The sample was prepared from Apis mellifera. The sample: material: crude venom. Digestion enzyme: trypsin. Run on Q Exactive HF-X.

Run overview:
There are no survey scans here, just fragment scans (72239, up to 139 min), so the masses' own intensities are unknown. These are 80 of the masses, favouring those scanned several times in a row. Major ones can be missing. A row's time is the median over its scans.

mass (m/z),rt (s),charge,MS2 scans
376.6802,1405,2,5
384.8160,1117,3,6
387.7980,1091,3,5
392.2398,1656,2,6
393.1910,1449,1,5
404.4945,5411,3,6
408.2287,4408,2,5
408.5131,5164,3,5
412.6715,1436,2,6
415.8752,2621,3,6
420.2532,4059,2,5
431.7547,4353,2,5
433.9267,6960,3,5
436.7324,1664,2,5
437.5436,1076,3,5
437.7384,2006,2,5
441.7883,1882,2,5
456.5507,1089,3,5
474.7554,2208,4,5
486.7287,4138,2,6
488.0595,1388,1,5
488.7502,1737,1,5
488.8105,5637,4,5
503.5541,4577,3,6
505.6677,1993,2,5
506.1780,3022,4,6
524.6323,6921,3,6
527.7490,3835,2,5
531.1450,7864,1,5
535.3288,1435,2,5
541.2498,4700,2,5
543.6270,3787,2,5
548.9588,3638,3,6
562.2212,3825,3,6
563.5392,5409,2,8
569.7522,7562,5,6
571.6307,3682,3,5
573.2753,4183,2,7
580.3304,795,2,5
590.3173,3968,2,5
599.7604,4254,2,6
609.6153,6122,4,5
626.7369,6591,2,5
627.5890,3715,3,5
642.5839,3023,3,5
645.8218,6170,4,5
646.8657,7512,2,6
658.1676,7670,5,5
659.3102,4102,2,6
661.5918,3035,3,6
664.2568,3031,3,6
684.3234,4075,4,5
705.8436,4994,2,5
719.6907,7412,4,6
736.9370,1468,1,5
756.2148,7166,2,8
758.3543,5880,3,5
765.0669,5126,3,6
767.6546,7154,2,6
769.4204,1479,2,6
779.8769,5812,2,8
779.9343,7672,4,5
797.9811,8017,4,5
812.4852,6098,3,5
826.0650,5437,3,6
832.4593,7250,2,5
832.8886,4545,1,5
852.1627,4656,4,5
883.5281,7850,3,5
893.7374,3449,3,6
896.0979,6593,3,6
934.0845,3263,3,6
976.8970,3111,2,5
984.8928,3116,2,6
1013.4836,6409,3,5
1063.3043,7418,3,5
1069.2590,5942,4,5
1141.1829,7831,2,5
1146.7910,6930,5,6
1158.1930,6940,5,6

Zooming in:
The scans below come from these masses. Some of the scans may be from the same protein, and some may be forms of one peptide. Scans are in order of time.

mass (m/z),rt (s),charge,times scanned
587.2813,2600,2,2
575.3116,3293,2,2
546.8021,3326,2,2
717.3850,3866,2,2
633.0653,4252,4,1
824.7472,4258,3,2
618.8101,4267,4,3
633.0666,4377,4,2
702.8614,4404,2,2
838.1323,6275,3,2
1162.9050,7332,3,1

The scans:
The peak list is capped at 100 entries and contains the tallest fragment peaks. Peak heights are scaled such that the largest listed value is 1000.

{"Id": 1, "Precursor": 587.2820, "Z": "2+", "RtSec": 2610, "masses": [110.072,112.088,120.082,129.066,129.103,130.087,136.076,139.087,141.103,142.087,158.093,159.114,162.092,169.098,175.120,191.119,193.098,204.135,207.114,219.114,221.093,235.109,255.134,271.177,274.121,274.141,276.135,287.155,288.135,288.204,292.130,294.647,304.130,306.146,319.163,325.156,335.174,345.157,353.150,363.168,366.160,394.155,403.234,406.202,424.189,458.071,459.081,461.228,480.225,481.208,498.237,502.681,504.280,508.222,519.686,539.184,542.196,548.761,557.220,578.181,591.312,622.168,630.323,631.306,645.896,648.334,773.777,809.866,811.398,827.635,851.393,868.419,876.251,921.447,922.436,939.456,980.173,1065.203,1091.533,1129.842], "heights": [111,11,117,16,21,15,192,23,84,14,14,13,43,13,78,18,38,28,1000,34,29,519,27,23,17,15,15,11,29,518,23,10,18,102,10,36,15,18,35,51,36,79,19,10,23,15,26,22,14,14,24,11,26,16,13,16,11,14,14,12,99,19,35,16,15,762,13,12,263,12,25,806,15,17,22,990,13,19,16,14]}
Interpretation: SFAGYGSTDLR
Match probability: 99%
Peak identities:
- Imm-R-NH3, 112.088
- Imm-F, 120.082
- int(AG), 129.066
- Imm-Y, 136.076
- y1-NH3, 158.093
- y1, 175.120
- int(FA-CO), 191.119
- int(GY-CO), 193.098
- a2, 207.114
- int(FA), 219.114
- int(GY), 221.093
- b2, 235.109
- y2-NH3, 271.177
- int(FAG), 276.135
- y5-H2O(2+), 287.155
- b3-H2O, 288.135
- y2, 288.204
- int(AGY), 292.130
- b3, 306.146
- a4, 335.174
- b4-H2O, 345.157
- b4, 363.168
- y3, 403.234
- y7(2+), 406.202
- y9-H2O(2+), 461.228
- y4, 504.280
- b5-H2O, 508.222
- y5, 591.312
- y6-H2O, 630.323
- y6-NH3, 631.306
- y6, 648.334
- y7, 811.398
- y8-NH3, 851.393
- y8, 868.419
- y9-H2O, 921.447
- y9-NH3, 922.436
- y9, 939.456

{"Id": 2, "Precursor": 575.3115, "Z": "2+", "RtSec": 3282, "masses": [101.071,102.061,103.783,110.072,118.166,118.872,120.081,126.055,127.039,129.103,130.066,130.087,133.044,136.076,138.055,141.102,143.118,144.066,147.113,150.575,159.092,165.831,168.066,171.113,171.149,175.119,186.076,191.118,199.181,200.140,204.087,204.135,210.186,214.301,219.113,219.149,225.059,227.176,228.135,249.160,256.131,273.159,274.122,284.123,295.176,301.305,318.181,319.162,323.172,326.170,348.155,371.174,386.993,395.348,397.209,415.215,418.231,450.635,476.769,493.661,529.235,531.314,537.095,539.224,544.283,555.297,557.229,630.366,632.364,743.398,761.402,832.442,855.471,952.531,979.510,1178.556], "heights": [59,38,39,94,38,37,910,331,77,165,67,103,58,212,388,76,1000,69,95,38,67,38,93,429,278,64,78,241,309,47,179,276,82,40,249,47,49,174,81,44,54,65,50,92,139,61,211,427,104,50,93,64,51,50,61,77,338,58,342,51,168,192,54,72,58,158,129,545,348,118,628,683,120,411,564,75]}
Interpretation: AVFAETLVD[Carbamidomethyl]K
Match probability: 75%
Peak identities:
- Imm-F, 120.081
- y1-H2O, 129.103
- y1-NH3, 130.087
- a2, 143.118
- y1, 147.113
- b2, 171.113
- int(FA-CO), 191.118
- int(FA), 219.113
- b3, 318.181
- y2, 319.162
- int(FAE), 348.155
- y3, 418.231
- y4, 531.314
- y5, 632.364
- y6-H2O, 743.398
- y6, 761.402
- y7, 832.442
- y8, 979.510

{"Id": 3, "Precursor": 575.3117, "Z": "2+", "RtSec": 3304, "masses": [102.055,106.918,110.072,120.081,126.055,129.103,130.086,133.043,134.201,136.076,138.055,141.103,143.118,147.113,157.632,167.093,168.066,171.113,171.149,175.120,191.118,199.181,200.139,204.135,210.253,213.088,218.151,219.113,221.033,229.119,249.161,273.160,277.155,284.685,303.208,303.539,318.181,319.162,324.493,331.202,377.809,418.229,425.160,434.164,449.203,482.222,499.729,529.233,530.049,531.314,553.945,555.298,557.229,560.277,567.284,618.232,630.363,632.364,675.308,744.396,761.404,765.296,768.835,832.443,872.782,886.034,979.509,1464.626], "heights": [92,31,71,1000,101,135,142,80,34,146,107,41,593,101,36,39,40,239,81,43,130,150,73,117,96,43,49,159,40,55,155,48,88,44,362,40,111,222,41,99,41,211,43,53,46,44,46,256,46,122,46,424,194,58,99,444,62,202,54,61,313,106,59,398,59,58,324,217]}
Interpretation: AVFAETLVD[Carbamidomethyl]K
Match probability: 75%
Peak identities:
- Imm-E, 102.055
- Imm-F, 120.081
- y1-H2O, 129.103
- y1-NH3, 130.086
- a2, 143.118
- y1, 147.113
- b2, 171.113
- int(FA-CO), 191.118
- int(FA), 219.113
- b3, 318.181
- y2, 319.162
- y3, 418.229
- int(FAET), 449.203
- y4, 531.314
- y5, 632.364
- y6, 761.404
- y7, 832.443
- y8, 979.509

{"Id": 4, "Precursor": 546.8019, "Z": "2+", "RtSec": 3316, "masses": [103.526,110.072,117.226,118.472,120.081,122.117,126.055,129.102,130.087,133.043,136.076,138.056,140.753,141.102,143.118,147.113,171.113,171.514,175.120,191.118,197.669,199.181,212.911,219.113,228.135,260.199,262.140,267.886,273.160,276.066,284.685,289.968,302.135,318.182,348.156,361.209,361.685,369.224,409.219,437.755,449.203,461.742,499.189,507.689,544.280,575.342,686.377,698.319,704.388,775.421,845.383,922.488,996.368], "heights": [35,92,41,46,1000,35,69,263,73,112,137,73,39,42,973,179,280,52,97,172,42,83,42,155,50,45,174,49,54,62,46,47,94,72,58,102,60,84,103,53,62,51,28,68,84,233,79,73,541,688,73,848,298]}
Interpretation: AVFAETLVDK
Match probability: 99%
Peak identities:
- Imm-F, 120.081
- y1-H2O, 129.102
- y1-NH3, 130.087
- a2, 143.118
- y1, 147.113
- b2, 171.113
- int(FA-CO), 191.118
- int(FA), 219.113
- y2, 262.140
- int(AET), 302.135
- b3, 318.182
- int(FAE), 348.156
- y3, 361.209
- int(FAET), 449.203
- y5, 575.342
- y6-H2O, 686.377
- y6, 704.388
- y7, 775.421
- y8, 922.488

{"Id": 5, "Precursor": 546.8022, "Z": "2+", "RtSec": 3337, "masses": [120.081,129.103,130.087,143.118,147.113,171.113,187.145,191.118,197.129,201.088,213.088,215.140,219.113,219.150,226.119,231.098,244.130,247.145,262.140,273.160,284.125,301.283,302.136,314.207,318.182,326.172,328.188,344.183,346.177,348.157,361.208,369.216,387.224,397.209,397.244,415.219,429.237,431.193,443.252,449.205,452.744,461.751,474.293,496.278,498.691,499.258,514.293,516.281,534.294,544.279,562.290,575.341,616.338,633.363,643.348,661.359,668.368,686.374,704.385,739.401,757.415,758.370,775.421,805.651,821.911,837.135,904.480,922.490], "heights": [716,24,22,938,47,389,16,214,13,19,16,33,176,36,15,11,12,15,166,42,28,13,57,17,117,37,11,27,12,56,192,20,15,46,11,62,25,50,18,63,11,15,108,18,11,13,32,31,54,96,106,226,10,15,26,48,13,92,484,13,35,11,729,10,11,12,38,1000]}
Same precursor as scan 4 and at about the same time. Recurring here: that scan's b3, y1, y2, y3, y5, y6, y7 and y8.
Interpretation: AVFAETLVDK
Match probability: 99%
Peak identities:
- Imm-F, 120.081
- y1-H2O, 129.103
- y1-NH3, 130.087
- a2, 143.118
- y1, 147.113
- b2, 171.113
- int(TL-CO), 187.145
- int(FA-CO), 191.118
- int(TL-H2O), 197.129
- int(AE), 201.088
- int(ET-H2O), 213.088
- int(TL), 215.140
- int(FA), 219.113
- int(VF-CO), 219.150
- int(ET), 231.098
- y2-H2O, 244.130
- int(VF), 247.145
- y2, 262.140
- int(AET-H2O), 284.125
- int(AET), 302.136
- int(TLV), 314.207
- b3, 318.182
- int(LVD), 328.188
- y3-NH3, 344.183
- int(FAE), 348.157
- y3, 361.208
- int(AETL), 415.219
- int(TLVD), 429.237
- int(ETLV), 443.252
- int(FAET), 449.205
- y8-H2O(2+), 452.744
- y8(2+), 461.751
- y4, 474.293
- y5, 575.341
- y6-H2O, 686.374
- y6, 704.385
- y7-H2O, 757.415
- y7, 775.421
- y8-H2O, 904.480
- y8, 922.490

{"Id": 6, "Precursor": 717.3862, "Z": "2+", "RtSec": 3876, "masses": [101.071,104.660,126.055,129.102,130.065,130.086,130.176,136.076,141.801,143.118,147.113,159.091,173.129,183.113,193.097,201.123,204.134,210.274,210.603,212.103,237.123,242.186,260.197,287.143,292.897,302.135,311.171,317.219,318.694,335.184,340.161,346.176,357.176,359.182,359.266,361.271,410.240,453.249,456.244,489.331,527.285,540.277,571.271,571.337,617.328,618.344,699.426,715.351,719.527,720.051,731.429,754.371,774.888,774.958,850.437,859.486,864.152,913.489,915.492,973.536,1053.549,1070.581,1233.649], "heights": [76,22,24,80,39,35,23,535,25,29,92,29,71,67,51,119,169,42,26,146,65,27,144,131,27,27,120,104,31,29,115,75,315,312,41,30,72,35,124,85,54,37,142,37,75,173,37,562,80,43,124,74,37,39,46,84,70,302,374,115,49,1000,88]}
Interpretation: VTYPNQISVDIGK
Match probability: 99%
Peak identities:
- Imm-Q, 101.071
- y1-H2O, 129.102
- y1-NH3, 130.086
- Imm-Y, 136.076
- y1, 147.113
- a2, 173.129
- b2-H2O, 183.113
- b2, 201.123
- y2, 204.134
- int(PN), 212.103
- int(SVD), 302.135
- y3, 317.219
- int(PNQ), 340.161
- b3-H2O, 346.176
- int(PNQI), 453.249
- y10-NH3(2+), 527.285
- int(PNQIS), 540.277
- y11(2+), 617.328
- y6, 618.344
- y7, 731.429
- y8, 859.486
- y9, 973.536
- y10-NH3, 1053.549
- y10, 1070.581
- y11, 1233.649

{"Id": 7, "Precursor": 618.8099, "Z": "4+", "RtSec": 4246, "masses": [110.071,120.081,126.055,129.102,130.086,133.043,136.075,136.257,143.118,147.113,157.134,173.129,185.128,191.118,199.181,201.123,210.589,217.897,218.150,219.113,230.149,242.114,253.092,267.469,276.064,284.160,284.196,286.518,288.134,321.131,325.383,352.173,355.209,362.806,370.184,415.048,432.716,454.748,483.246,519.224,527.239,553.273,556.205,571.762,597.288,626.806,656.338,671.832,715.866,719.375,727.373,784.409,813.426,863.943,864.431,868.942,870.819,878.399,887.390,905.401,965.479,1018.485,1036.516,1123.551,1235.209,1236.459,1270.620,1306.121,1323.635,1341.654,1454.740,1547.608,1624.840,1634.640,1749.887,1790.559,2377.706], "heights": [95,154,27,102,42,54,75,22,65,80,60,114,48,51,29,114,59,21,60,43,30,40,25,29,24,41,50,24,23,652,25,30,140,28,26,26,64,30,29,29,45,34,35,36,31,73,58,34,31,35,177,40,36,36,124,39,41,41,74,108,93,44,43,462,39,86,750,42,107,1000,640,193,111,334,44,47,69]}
Interpretation: LSTAVDC[Carbamidomethyl]TGIIAFSATHASVDHAK
Match probability: 99%
Peak identities:
- Imm-H, 110.071
- Imm-F, 120.081
- y1-H2O, 129.102
- y1-NH3, 130.086
- Imm-C(cam), 133.043
- y1, 147.113
- int(IA-CO), 157.134
- a2, 173.129
- int(IA), 185.128
- int(AF-CO), 191.118
- b2, 201.123
- y2, 218.150
- int(AF), 219.113
- int(DH), 253.092
- int(DC[Carbamidomethyl]), 276.064
- b3-H2O, 284.160
- int(GII), 284.196
- y3, 355.209
- y8(2+), 432.716
- y9(2+), 483.246
- y11-H2O(2+), 553.273
- y12-H2O(2+), 626.806
- y6, 656.338
- y7, 727.373
- y15(2+), 784.409
- y8, 864.431
- b9-H2O, 887.390
- b9, 905.401
- y9, 965.479
- b10, 1018.485
- y10, 1036.516
- y11, 1123.551
- y12, 1270.620
- y13-H2O, 1323.635
- y13, 1341.654
- y14, 1454.740
- y16, 1624.840

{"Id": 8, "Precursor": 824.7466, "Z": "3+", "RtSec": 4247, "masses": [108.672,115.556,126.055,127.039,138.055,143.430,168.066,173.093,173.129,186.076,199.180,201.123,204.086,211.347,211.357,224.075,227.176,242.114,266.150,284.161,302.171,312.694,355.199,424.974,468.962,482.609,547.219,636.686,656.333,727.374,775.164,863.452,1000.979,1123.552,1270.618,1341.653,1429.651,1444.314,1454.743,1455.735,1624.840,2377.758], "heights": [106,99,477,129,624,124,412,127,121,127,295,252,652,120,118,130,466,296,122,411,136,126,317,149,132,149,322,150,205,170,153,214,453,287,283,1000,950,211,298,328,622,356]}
Same neutral mass as scan 7, at another charge and at about the same time. Recurring here: scan 7's b2, y6, y7, y11, y12, y13, y14 and y16.
Interpretation: LSTAVDC[Carbamidomethyl]TGIIAFSATHASVDHAK
Match probability: 90%
Peak identities:
- a2, 173.129
- b2, 201.123
- b3-H2O, 284.161
- b3, 302.171
- b4-H2O, 355.199
- y6, 656.333
- y7, 727.374
- y17(2+), 863.452
- y19(2+), 1000.979
- y11, 1123.552
- y12, 1270.618
- y13, 1341.653
- y14, 1454.743
- y14+i, 1455.735
- y16, 1624.840

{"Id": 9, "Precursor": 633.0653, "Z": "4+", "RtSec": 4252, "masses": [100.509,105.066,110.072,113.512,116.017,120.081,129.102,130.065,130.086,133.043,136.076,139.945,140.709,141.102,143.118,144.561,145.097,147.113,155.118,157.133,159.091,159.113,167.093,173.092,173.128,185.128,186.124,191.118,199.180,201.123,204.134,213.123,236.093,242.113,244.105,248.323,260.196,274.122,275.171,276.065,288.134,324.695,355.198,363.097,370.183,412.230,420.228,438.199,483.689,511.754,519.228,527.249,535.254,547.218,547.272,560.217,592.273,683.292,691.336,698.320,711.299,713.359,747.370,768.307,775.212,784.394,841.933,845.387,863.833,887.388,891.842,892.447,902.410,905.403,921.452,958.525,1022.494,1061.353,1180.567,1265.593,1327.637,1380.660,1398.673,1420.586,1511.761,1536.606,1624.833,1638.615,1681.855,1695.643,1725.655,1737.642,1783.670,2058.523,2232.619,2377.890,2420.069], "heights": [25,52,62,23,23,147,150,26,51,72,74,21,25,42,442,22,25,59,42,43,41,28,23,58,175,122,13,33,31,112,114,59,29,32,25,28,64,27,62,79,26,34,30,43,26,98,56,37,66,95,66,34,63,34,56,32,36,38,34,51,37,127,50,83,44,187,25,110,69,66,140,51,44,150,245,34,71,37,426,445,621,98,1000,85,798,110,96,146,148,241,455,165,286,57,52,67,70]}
Interpretation: LSTAVDC[Carbamidomethyl]TGIIAFSATHASVDH[Carbamidomethyl]AK
Match probability: 50%
Peak identities:
- Imm-H, 110.072
- Imm-F, 120.081
- y1-H2O, 129.102
- y1-NH3, 130.086
- Imm-C(cam), 133.043
- int(TA-CO), 145.097
- y1, 147.113
- int(IA-CO), 157.133
- int(TA), 173.092
- a2, 173.128
- int(IA), 185.128
- b2, 201.123
- int(DC[Carbamidomethyl]), 276.065
- b4-H2O, 355.198
- y3, 412.230
- y9(2+), 511.754
- y10(2+), 547.272
- y6, 713.359
- y14-H2O(2+), 747.370
- y7, 784.394
- b9-H2O, 887.388
- b9, 905.403
- y8, 921.452
- y9, 1022.494
- y11, 1180.567
- y12, 1327.637
- y13-H2O, 1380.660
- y13, 1398.673
- y14, 1511.761
- y15, 1624.833
- y16, 1681.855

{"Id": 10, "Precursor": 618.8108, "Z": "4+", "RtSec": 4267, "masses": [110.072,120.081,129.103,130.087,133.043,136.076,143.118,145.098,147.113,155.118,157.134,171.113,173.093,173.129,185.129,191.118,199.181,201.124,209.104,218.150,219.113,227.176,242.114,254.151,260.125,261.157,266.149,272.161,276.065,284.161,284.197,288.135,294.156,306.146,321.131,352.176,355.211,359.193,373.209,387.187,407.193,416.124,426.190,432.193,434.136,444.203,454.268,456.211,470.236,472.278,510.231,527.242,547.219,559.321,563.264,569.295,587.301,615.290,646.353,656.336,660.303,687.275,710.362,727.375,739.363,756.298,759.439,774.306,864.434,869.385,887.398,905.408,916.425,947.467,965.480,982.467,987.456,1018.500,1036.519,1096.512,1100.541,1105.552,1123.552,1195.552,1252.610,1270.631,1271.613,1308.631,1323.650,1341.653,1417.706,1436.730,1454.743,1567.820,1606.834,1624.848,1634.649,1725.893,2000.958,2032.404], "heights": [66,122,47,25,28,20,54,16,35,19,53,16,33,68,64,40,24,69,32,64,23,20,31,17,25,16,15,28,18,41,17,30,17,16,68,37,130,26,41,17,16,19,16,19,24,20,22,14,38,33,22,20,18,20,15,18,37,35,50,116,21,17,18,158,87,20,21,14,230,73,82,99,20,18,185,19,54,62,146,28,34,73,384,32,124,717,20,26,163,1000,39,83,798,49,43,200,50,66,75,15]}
The same precursor as scan 7 and at about the same time. Shared peaks include that scan's y8, y9, y10, y11, y12, y13, y14 and y16.
Interpretation: LSTAVDC[Carbamidomethyl]TGIIAFSATHASVDHAK
Match probability: 99%
Peak identities:
- Imm-H, 110.072
- Imm-F, 120.081
- y1-H2O, 129.103
- y1-NH3, 130.087
- Imm-C(cam), 133.043
- int(AV-CO), 143.118
- int(TA-CO), 145.098
- y1, 147.113
- int(IA-CO), 157.134
- int(AV), 171.113
- int(TA), 173.093
- a2, 173.129
- int(IA), 185.129
- int(AF-CO), 191.118
- int(II-CO), 199.181
- b2, 201.124
- int(HA), 209.104
- y2, 218.150
- int(AF), 219.113
- int(II), 227.176
- int(STA-H2O), 242.114
- int(TAV-H2O), 254.151
- int(STA), 260.125
- int(TAV), 272.161
- int(DC[Carbamidomethyl]), 276.065
- b3-H2O, 284.161
- int(GII), 284.197
- int(AFS-H2O), 288.135
- int(AFS), 306.146
- y3, 355.211
- int(STAV), 359.193
- b4, 373.209
- int(TAVD), 387.187
- int(FSAT), 407.193
- int(C[Carbamidomethyl]TGI), 432.193
- int(DC[Carbamidomethyl]TG), 434.136
- b5-H2O, 454.268
- y4, 470.236
- b5, 472.278
- b6, 587.301
- y6, 656.336
- y7, 727.375
- y8, 864.434
- b9-H2O, 887.398
- b9, 905.408
- y9-H2O, 947.467
- y9, 965.480
- b10, 1018.500
- y10, 1036.519
- y11-H2O, 1105.552
- y11, 1123.552
- y12-H2O, 1252.610
- y12, 1270.631
- y13-H2O, 1323.650
- y13, 1341.653
- y14, 1454.743
- y15, 1567.820
- y16-H2O, 1606.834
- y16, 1624.848
- y17, 1725.893
- y19, 2000.958

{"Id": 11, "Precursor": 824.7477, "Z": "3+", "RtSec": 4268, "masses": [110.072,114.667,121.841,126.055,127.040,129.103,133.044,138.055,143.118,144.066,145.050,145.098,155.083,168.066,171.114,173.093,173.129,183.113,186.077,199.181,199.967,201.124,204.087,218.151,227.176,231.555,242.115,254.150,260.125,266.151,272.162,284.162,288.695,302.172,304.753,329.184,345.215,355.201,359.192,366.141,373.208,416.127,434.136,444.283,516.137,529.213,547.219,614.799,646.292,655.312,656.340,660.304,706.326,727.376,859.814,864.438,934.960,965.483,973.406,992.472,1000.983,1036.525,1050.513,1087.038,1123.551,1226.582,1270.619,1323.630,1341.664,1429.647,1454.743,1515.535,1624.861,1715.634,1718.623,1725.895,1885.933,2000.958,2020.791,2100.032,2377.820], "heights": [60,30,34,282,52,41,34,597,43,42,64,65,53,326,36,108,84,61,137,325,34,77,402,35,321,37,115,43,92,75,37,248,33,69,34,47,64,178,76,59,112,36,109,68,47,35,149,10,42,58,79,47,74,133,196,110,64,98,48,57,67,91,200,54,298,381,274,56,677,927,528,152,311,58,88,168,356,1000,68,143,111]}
The same precursor as scan 8 and at about the same time. The peaks in common include scan 8's y6, y7, y11, y12, y13, y14, y16 and y19(2+).
Interpretation: LSTAVDC[Carbamidomethyl]TGIIAFSATHASVDHAK
Match probability: 99%
Peak identities:
- Imm-H, 110.072
- y1-H2O, 129.103
- Imm-C(cam), 133.044
- int(AV-CO), 143.118
- int(TA-CO), 145.098
- int(TA-H2O), 155.083
- int(AV), 171.114
- int(TA), 173.093
- a2, 173.129
- b2-H2O, 183.113
- int(II-CO), 199.181
- b2, 201.124
- y2, 218.151
- int(II), 227.176
- int(STA-H2O), 242.115
- int(TAV-H2O), 254.150
- int(STA), 260.125
- int(TAV), 272.162
- b3-H2O, 284.162
- b3, 302.172
- a4, 345.215
- b4-H2O, 355.201
- int(STAV), 359.192
- b4, 373.208
- int(DC[Carbamidomethyl]TG), 434.136
- y6, 656.340
- y7, 727.376
- y8, 864.438
- y18-NH3(2+), 934.960
- y9, 965.483
- y19-NH3(2+), 992.472
- y19(2+), 1000.983
- y10, 1036.525
- y20(2+), 1050.513
- y11, 1123.551
- y12, 1270.619
- y13, 1341.664
- y14, 1454.743
- y16, 1624.861
- y17, 1725.895
- y18, 1885.933
- y19, 2000.958
- y20, 2100.032

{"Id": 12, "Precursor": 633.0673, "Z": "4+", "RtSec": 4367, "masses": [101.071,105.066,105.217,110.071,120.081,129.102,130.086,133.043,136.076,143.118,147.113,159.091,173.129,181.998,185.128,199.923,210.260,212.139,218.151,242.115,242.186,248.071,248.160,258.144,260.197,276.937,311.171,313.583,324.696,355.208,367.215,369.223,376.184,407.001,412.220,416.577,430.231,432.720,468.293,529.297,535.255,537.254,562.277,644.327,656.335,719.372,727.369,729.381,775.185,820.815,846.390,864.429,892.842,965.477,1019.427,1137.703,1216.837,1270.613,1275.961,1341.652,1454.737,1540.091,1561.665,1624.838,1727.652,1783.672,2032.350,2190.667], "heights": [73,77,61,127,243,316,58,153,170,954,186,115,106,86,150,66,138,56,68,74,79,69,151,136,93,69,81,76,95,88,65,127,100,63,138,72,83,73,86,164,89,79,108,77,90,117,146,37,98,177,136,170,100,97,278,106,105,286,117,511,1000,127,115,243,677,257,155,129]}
Against scan 11, the neutral mass is about 57.02 Da heavier. The peaks in common include that scan's y6, y7, y8, y9, y12, y13, y14 and y16. Shifted by that mass: scan 11's b2 to 258.144, b4 to 430.231.
Interpretation: [Carbamidomethyl]-LSTAVDC[Carbamidomethyl]TGIIAFSATHASVDHAK
Match probability: 70%
Peak identities:
- Imm-H, 110.071
- Imm-F, 120.081
- y1-H2O, 129.102
- y1-NH3, 130.086
- Imm-C(cam), 133.043
- a1, 143.118
- y1, 147.113
- int(IA), 185.128
- y2, 218.151
- b2, 258.144
- y3, 355.208
- b4-H2O, 412.220
- b4, 430.231
- y8(2+), 432.720
- b5, 529.297
- y11(2+), 562.277
- b6, 644.327
- y6, 656.335
- y7, 727.369
- y8, 864.429
- y9, 965.477
- y12, 1270.613
- y13, 1341.652
- y14, 1454.737
- y16, 1624.838

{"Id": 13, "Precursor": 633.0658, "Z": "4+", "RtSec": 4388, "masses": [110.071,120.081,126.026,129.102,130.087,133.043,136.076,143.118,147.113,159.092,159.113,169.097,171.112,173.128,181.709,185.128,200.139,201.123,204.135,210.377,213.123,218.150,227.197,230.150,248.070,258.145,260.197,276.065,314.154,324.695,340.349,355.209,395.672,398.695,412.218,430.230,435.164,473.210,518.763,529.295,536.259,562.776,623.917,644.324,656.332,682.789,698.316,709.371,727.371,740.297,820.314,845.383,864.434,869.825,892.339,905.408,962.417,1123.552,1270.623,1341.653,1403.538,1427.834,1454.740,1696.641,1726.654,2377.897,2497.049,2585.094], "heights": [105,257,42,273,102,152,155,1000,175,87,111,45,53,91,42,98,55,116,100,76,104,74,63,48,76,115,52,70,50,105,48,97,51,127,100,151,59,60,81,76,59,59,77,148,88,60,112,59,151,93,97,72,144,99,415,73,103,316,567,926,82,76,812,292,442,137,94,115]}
Compared with scan 11, the neutral mass is about 57.01 Da heavier. Recurring here: that scan's y2, y6, y7, y8, y11, y12, y13 and y14. Moved by the same mass: scan 11's b2 to 258.145, b4 to 430.230.
Interpretation: [Carbamidomethyl]-LSTAVDC[Carbamidomethyl]TGIIAFSATHASVDHAK
Match probability: 90%
Peak identities:
- Imm-H, 110.071
- Imm-F, 120.081
- y1-H2O, 129.102
- y1-NH3, 130.087
- Imm-C(cam), 133.043
- a1, 143.118
- y1, 147.113
- b1, 171.112
- int(IA), 185.128
- y2-H2O, 200.139
- y2-NH3, 201.123
- y2, 218.150
- a2, 230.150
- int(DC[Carbamidomethyl]-CO), 248.070
- b2, 258.145
- int(DC[Carbamidomethyl]), 276.065
- y3, 355.209
- b4-H2O, 412.218
- b4, 430.230
- y10(2+), 518.763
- b5, 529.295
- b6, 644.324
- y6, 656.332
- y7-H2O, 709.371
- y7, 727.371
- y8, 864.434
- b8, 905.408
- b9, 962.417
- y11, 1123.552
- y12, 1270.623
- y13, 1341.653
- y14, 1454.740

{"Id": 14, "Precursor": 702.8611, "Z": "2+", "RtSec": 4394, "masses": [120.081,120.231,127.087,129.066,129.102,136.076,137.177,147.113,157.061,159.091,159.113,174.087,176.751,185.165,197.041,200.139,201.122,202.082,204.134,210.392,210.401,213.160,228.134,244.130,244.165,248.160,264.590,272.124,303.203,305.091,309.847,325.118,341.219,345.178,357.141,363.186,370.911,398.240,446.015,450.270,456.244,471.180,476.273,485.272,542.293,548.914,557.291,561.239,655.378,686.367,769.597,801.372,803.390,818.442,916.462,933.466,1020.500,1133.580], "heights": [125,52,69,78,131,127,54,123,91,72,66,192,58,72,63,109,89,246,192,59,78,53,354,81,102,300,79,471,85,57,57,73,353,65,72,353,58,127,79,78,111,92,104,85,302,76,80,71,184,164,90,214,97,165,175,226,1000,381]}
Interpretation: GDVLSDYIGSGPPK
Match probability: 90%
Peak identities:
- y1-H2O, 129.102
- Imm-Y, 136.076
- y1, 147.113
- int(VL-CO), 185.165
- int(LS), 201.122
- int(GSG), 202.082
- int(VL), 213.160
- a3, 244.130
- y2, 244.165
- b3, 272.124
- y3, 341.219
- y4, 398.240
- y5, 485.272
- y6, 542.293
- y7, 655.378
- y8, 818.442
- y9, 933.466
- y10, 1020.500
- y11, 1133.580

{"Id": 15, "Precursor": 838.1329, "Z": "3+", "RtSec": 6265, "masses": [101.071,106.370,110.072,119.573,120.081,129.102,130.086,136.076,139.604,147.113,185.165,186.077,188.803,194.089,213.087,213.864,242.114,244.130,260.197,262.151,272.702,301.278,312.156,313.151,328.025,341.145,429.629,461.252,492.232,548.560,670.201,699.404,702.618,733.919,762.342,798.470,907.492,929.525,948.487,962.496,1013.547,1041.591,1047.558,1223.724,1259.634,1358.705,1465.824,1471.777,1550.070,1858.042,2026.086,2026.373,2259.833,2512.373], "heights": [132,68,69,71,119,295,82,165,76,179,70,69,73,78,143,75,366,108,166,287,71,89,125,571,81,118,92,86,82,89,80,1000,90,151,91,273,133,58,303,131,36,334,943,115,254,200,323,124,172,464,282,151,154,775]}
Interpretation: [Acetyl]-AQALQTHGVVPDVIDKVPENVLK
Match probability: 99%
Peak identities:
- Imm-Q, 101.071
- Imm-H, 110.072
- y1-H2O, 129.102
- y1-NH3, 130.086
- y1, 147.113
- int(PD), 213.087
- b2, 242.114
- int(DK), 244.130
- y2, 260.197
- int(VPD), 312.156
- b3, 313.151
- int(PEN), 341.145
- y6, 699.404
- y7, 798.470
- b17(2+), 907.492
- y17(2+), 929.525
- b9, 948.487
- y9, 1041.591
- b10, 1047.558
- b12, 1259.634
- b13, 1358.705
- y13, 1465.824
- b14, 1471.777
- y17, 1858.042
- precursor, 2512.373

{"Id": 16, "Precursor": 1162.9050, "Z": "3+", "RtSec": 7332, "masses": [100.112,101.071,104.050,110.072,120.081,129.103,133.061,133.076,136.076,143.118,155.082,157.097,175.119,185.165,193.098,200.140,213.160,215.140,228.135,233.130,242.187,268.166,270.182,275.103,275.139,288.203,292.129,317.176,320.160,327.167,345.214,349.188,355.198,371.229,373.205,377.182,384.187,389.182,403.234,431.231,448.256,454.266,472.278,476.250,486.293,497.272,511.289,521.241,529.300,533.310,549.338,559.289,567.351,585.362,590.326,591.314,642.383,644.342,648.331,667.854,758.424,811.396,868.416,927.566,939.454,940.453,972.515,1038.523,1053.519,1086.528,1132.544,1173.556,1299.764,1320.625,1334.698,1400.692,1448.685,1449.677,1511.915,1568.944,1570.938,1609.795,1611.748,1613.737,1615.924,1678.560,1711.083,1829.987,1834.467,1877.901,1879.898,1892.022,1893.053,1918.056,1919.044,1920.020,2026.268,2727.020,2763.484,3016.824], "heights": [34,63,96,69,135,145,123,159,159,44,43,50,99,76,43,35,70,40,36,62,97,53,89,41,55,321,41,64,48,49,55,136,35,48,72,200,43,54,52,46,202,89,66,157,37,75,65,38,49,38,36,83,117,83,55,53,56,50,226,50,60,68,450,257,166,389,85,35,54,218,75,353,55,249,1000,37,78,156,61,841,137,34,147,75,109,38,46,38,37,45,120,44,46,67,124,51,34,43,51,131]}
Interpretation: GVGYVPQTGIFITNC[Carbamidomethyl]PGLYQFSFAGYGSTDLR selected as M+1
Match probability: 95%
Peak identities:
- Imm-Q, 101.071
- Imm-F, 120.081
- a2, 129.103
- Imm-Y, 136.076
- b2, 157.097
- y1, 175.119
- int(PGL), 268.166
- y2, 288.203
- int(AGY), 292.129
- int(VGY), 320.160
- int(PQT), 327.167
- a4, 349.188
- b4, 377.182
- int(PQTG), 384.187
- y3, 403.234
- int(PGLY), 431.231
- a5, 448.256
- b5, 476.250
- int(PQTGI), 497.272
- int(PGLYQ), 559.289
- y5, 591.314
- int(PQTGIF), 644.342
- y6, 648.331
- y7, 811.396
- y8, 868.416
- y9, 939.454
- y9+i, 940.453
- b10, 972.515
- y10, 1086.528
- y11, 1173.556
- y12, 1320.625
- y13, 1448.685
- y13+i, 1449.677
- y14, 1611.748

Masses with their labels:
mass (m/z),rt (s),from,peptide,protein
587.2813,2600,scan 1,SFAGYGSTDLR,C1q-VP
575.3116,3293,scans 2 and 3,AVFAETLVD[Carbamidomethyl]K (uncertain),"C1q-VP, if the peptide is right"
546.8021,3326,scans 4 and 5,AVFAETLVDK,C1q-VP
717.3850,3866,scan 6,VTYPNQISVDIGK,Protein D2 isoform X1 (A0A7M7IWK8)
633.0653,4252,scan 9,LSTAVDC[Carbamidomethyl]TGIIAFSATHASVDH[Carbamidomethyl]AK (only a guess),"C1q-VP, if the peptide is right"
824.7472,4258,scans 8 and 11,LSTAVDC[Carbamidomethyl]TGIIAFSATHASVDHAK,C1q-VP
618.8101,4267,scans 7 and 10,LSTAVDC[Carbamidomethyl]TGIIAFSATHASVDHAK,C1q-VP
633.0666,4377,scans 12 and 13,[Carbamidomethyl]-LSTAVDC[Carbamidomethyl]TGIIAFSATHASVDHAK,C1q-VP
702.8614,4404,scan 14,GDVLSDYIGSGPPK,Protein D2 isoform X1 (A0A7M7IWK8)
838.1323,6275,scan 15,[Acetyl]-AQALQTHGVVPDVIDKVPENVLK,Protein D2 isoform X1 (A0A7M7IWK8)
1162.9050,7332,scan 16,GVGYVPQTGIFITNC[Carbamidomethyl]PGLYQFSFAGYGSTDLR selected as M+1,C1q-VP

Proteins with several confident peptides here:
- Scans 1, 4, 5, 7, 8, 10, 11, 13 and 16: 4 peptides of C1q-like venom protein (C1q-VP, B8Y9E0). These scans cover residues 37-102 of its 163 residues. Scans 2, 3, 9 and 12 may belong here too.
- Scans 6, 14 and 15: 3 peptides of Protein D2 isoform X1 (408516, A0A7M7IWK8). These scans cover residues 33-68 and 127-140 of its 213 residues.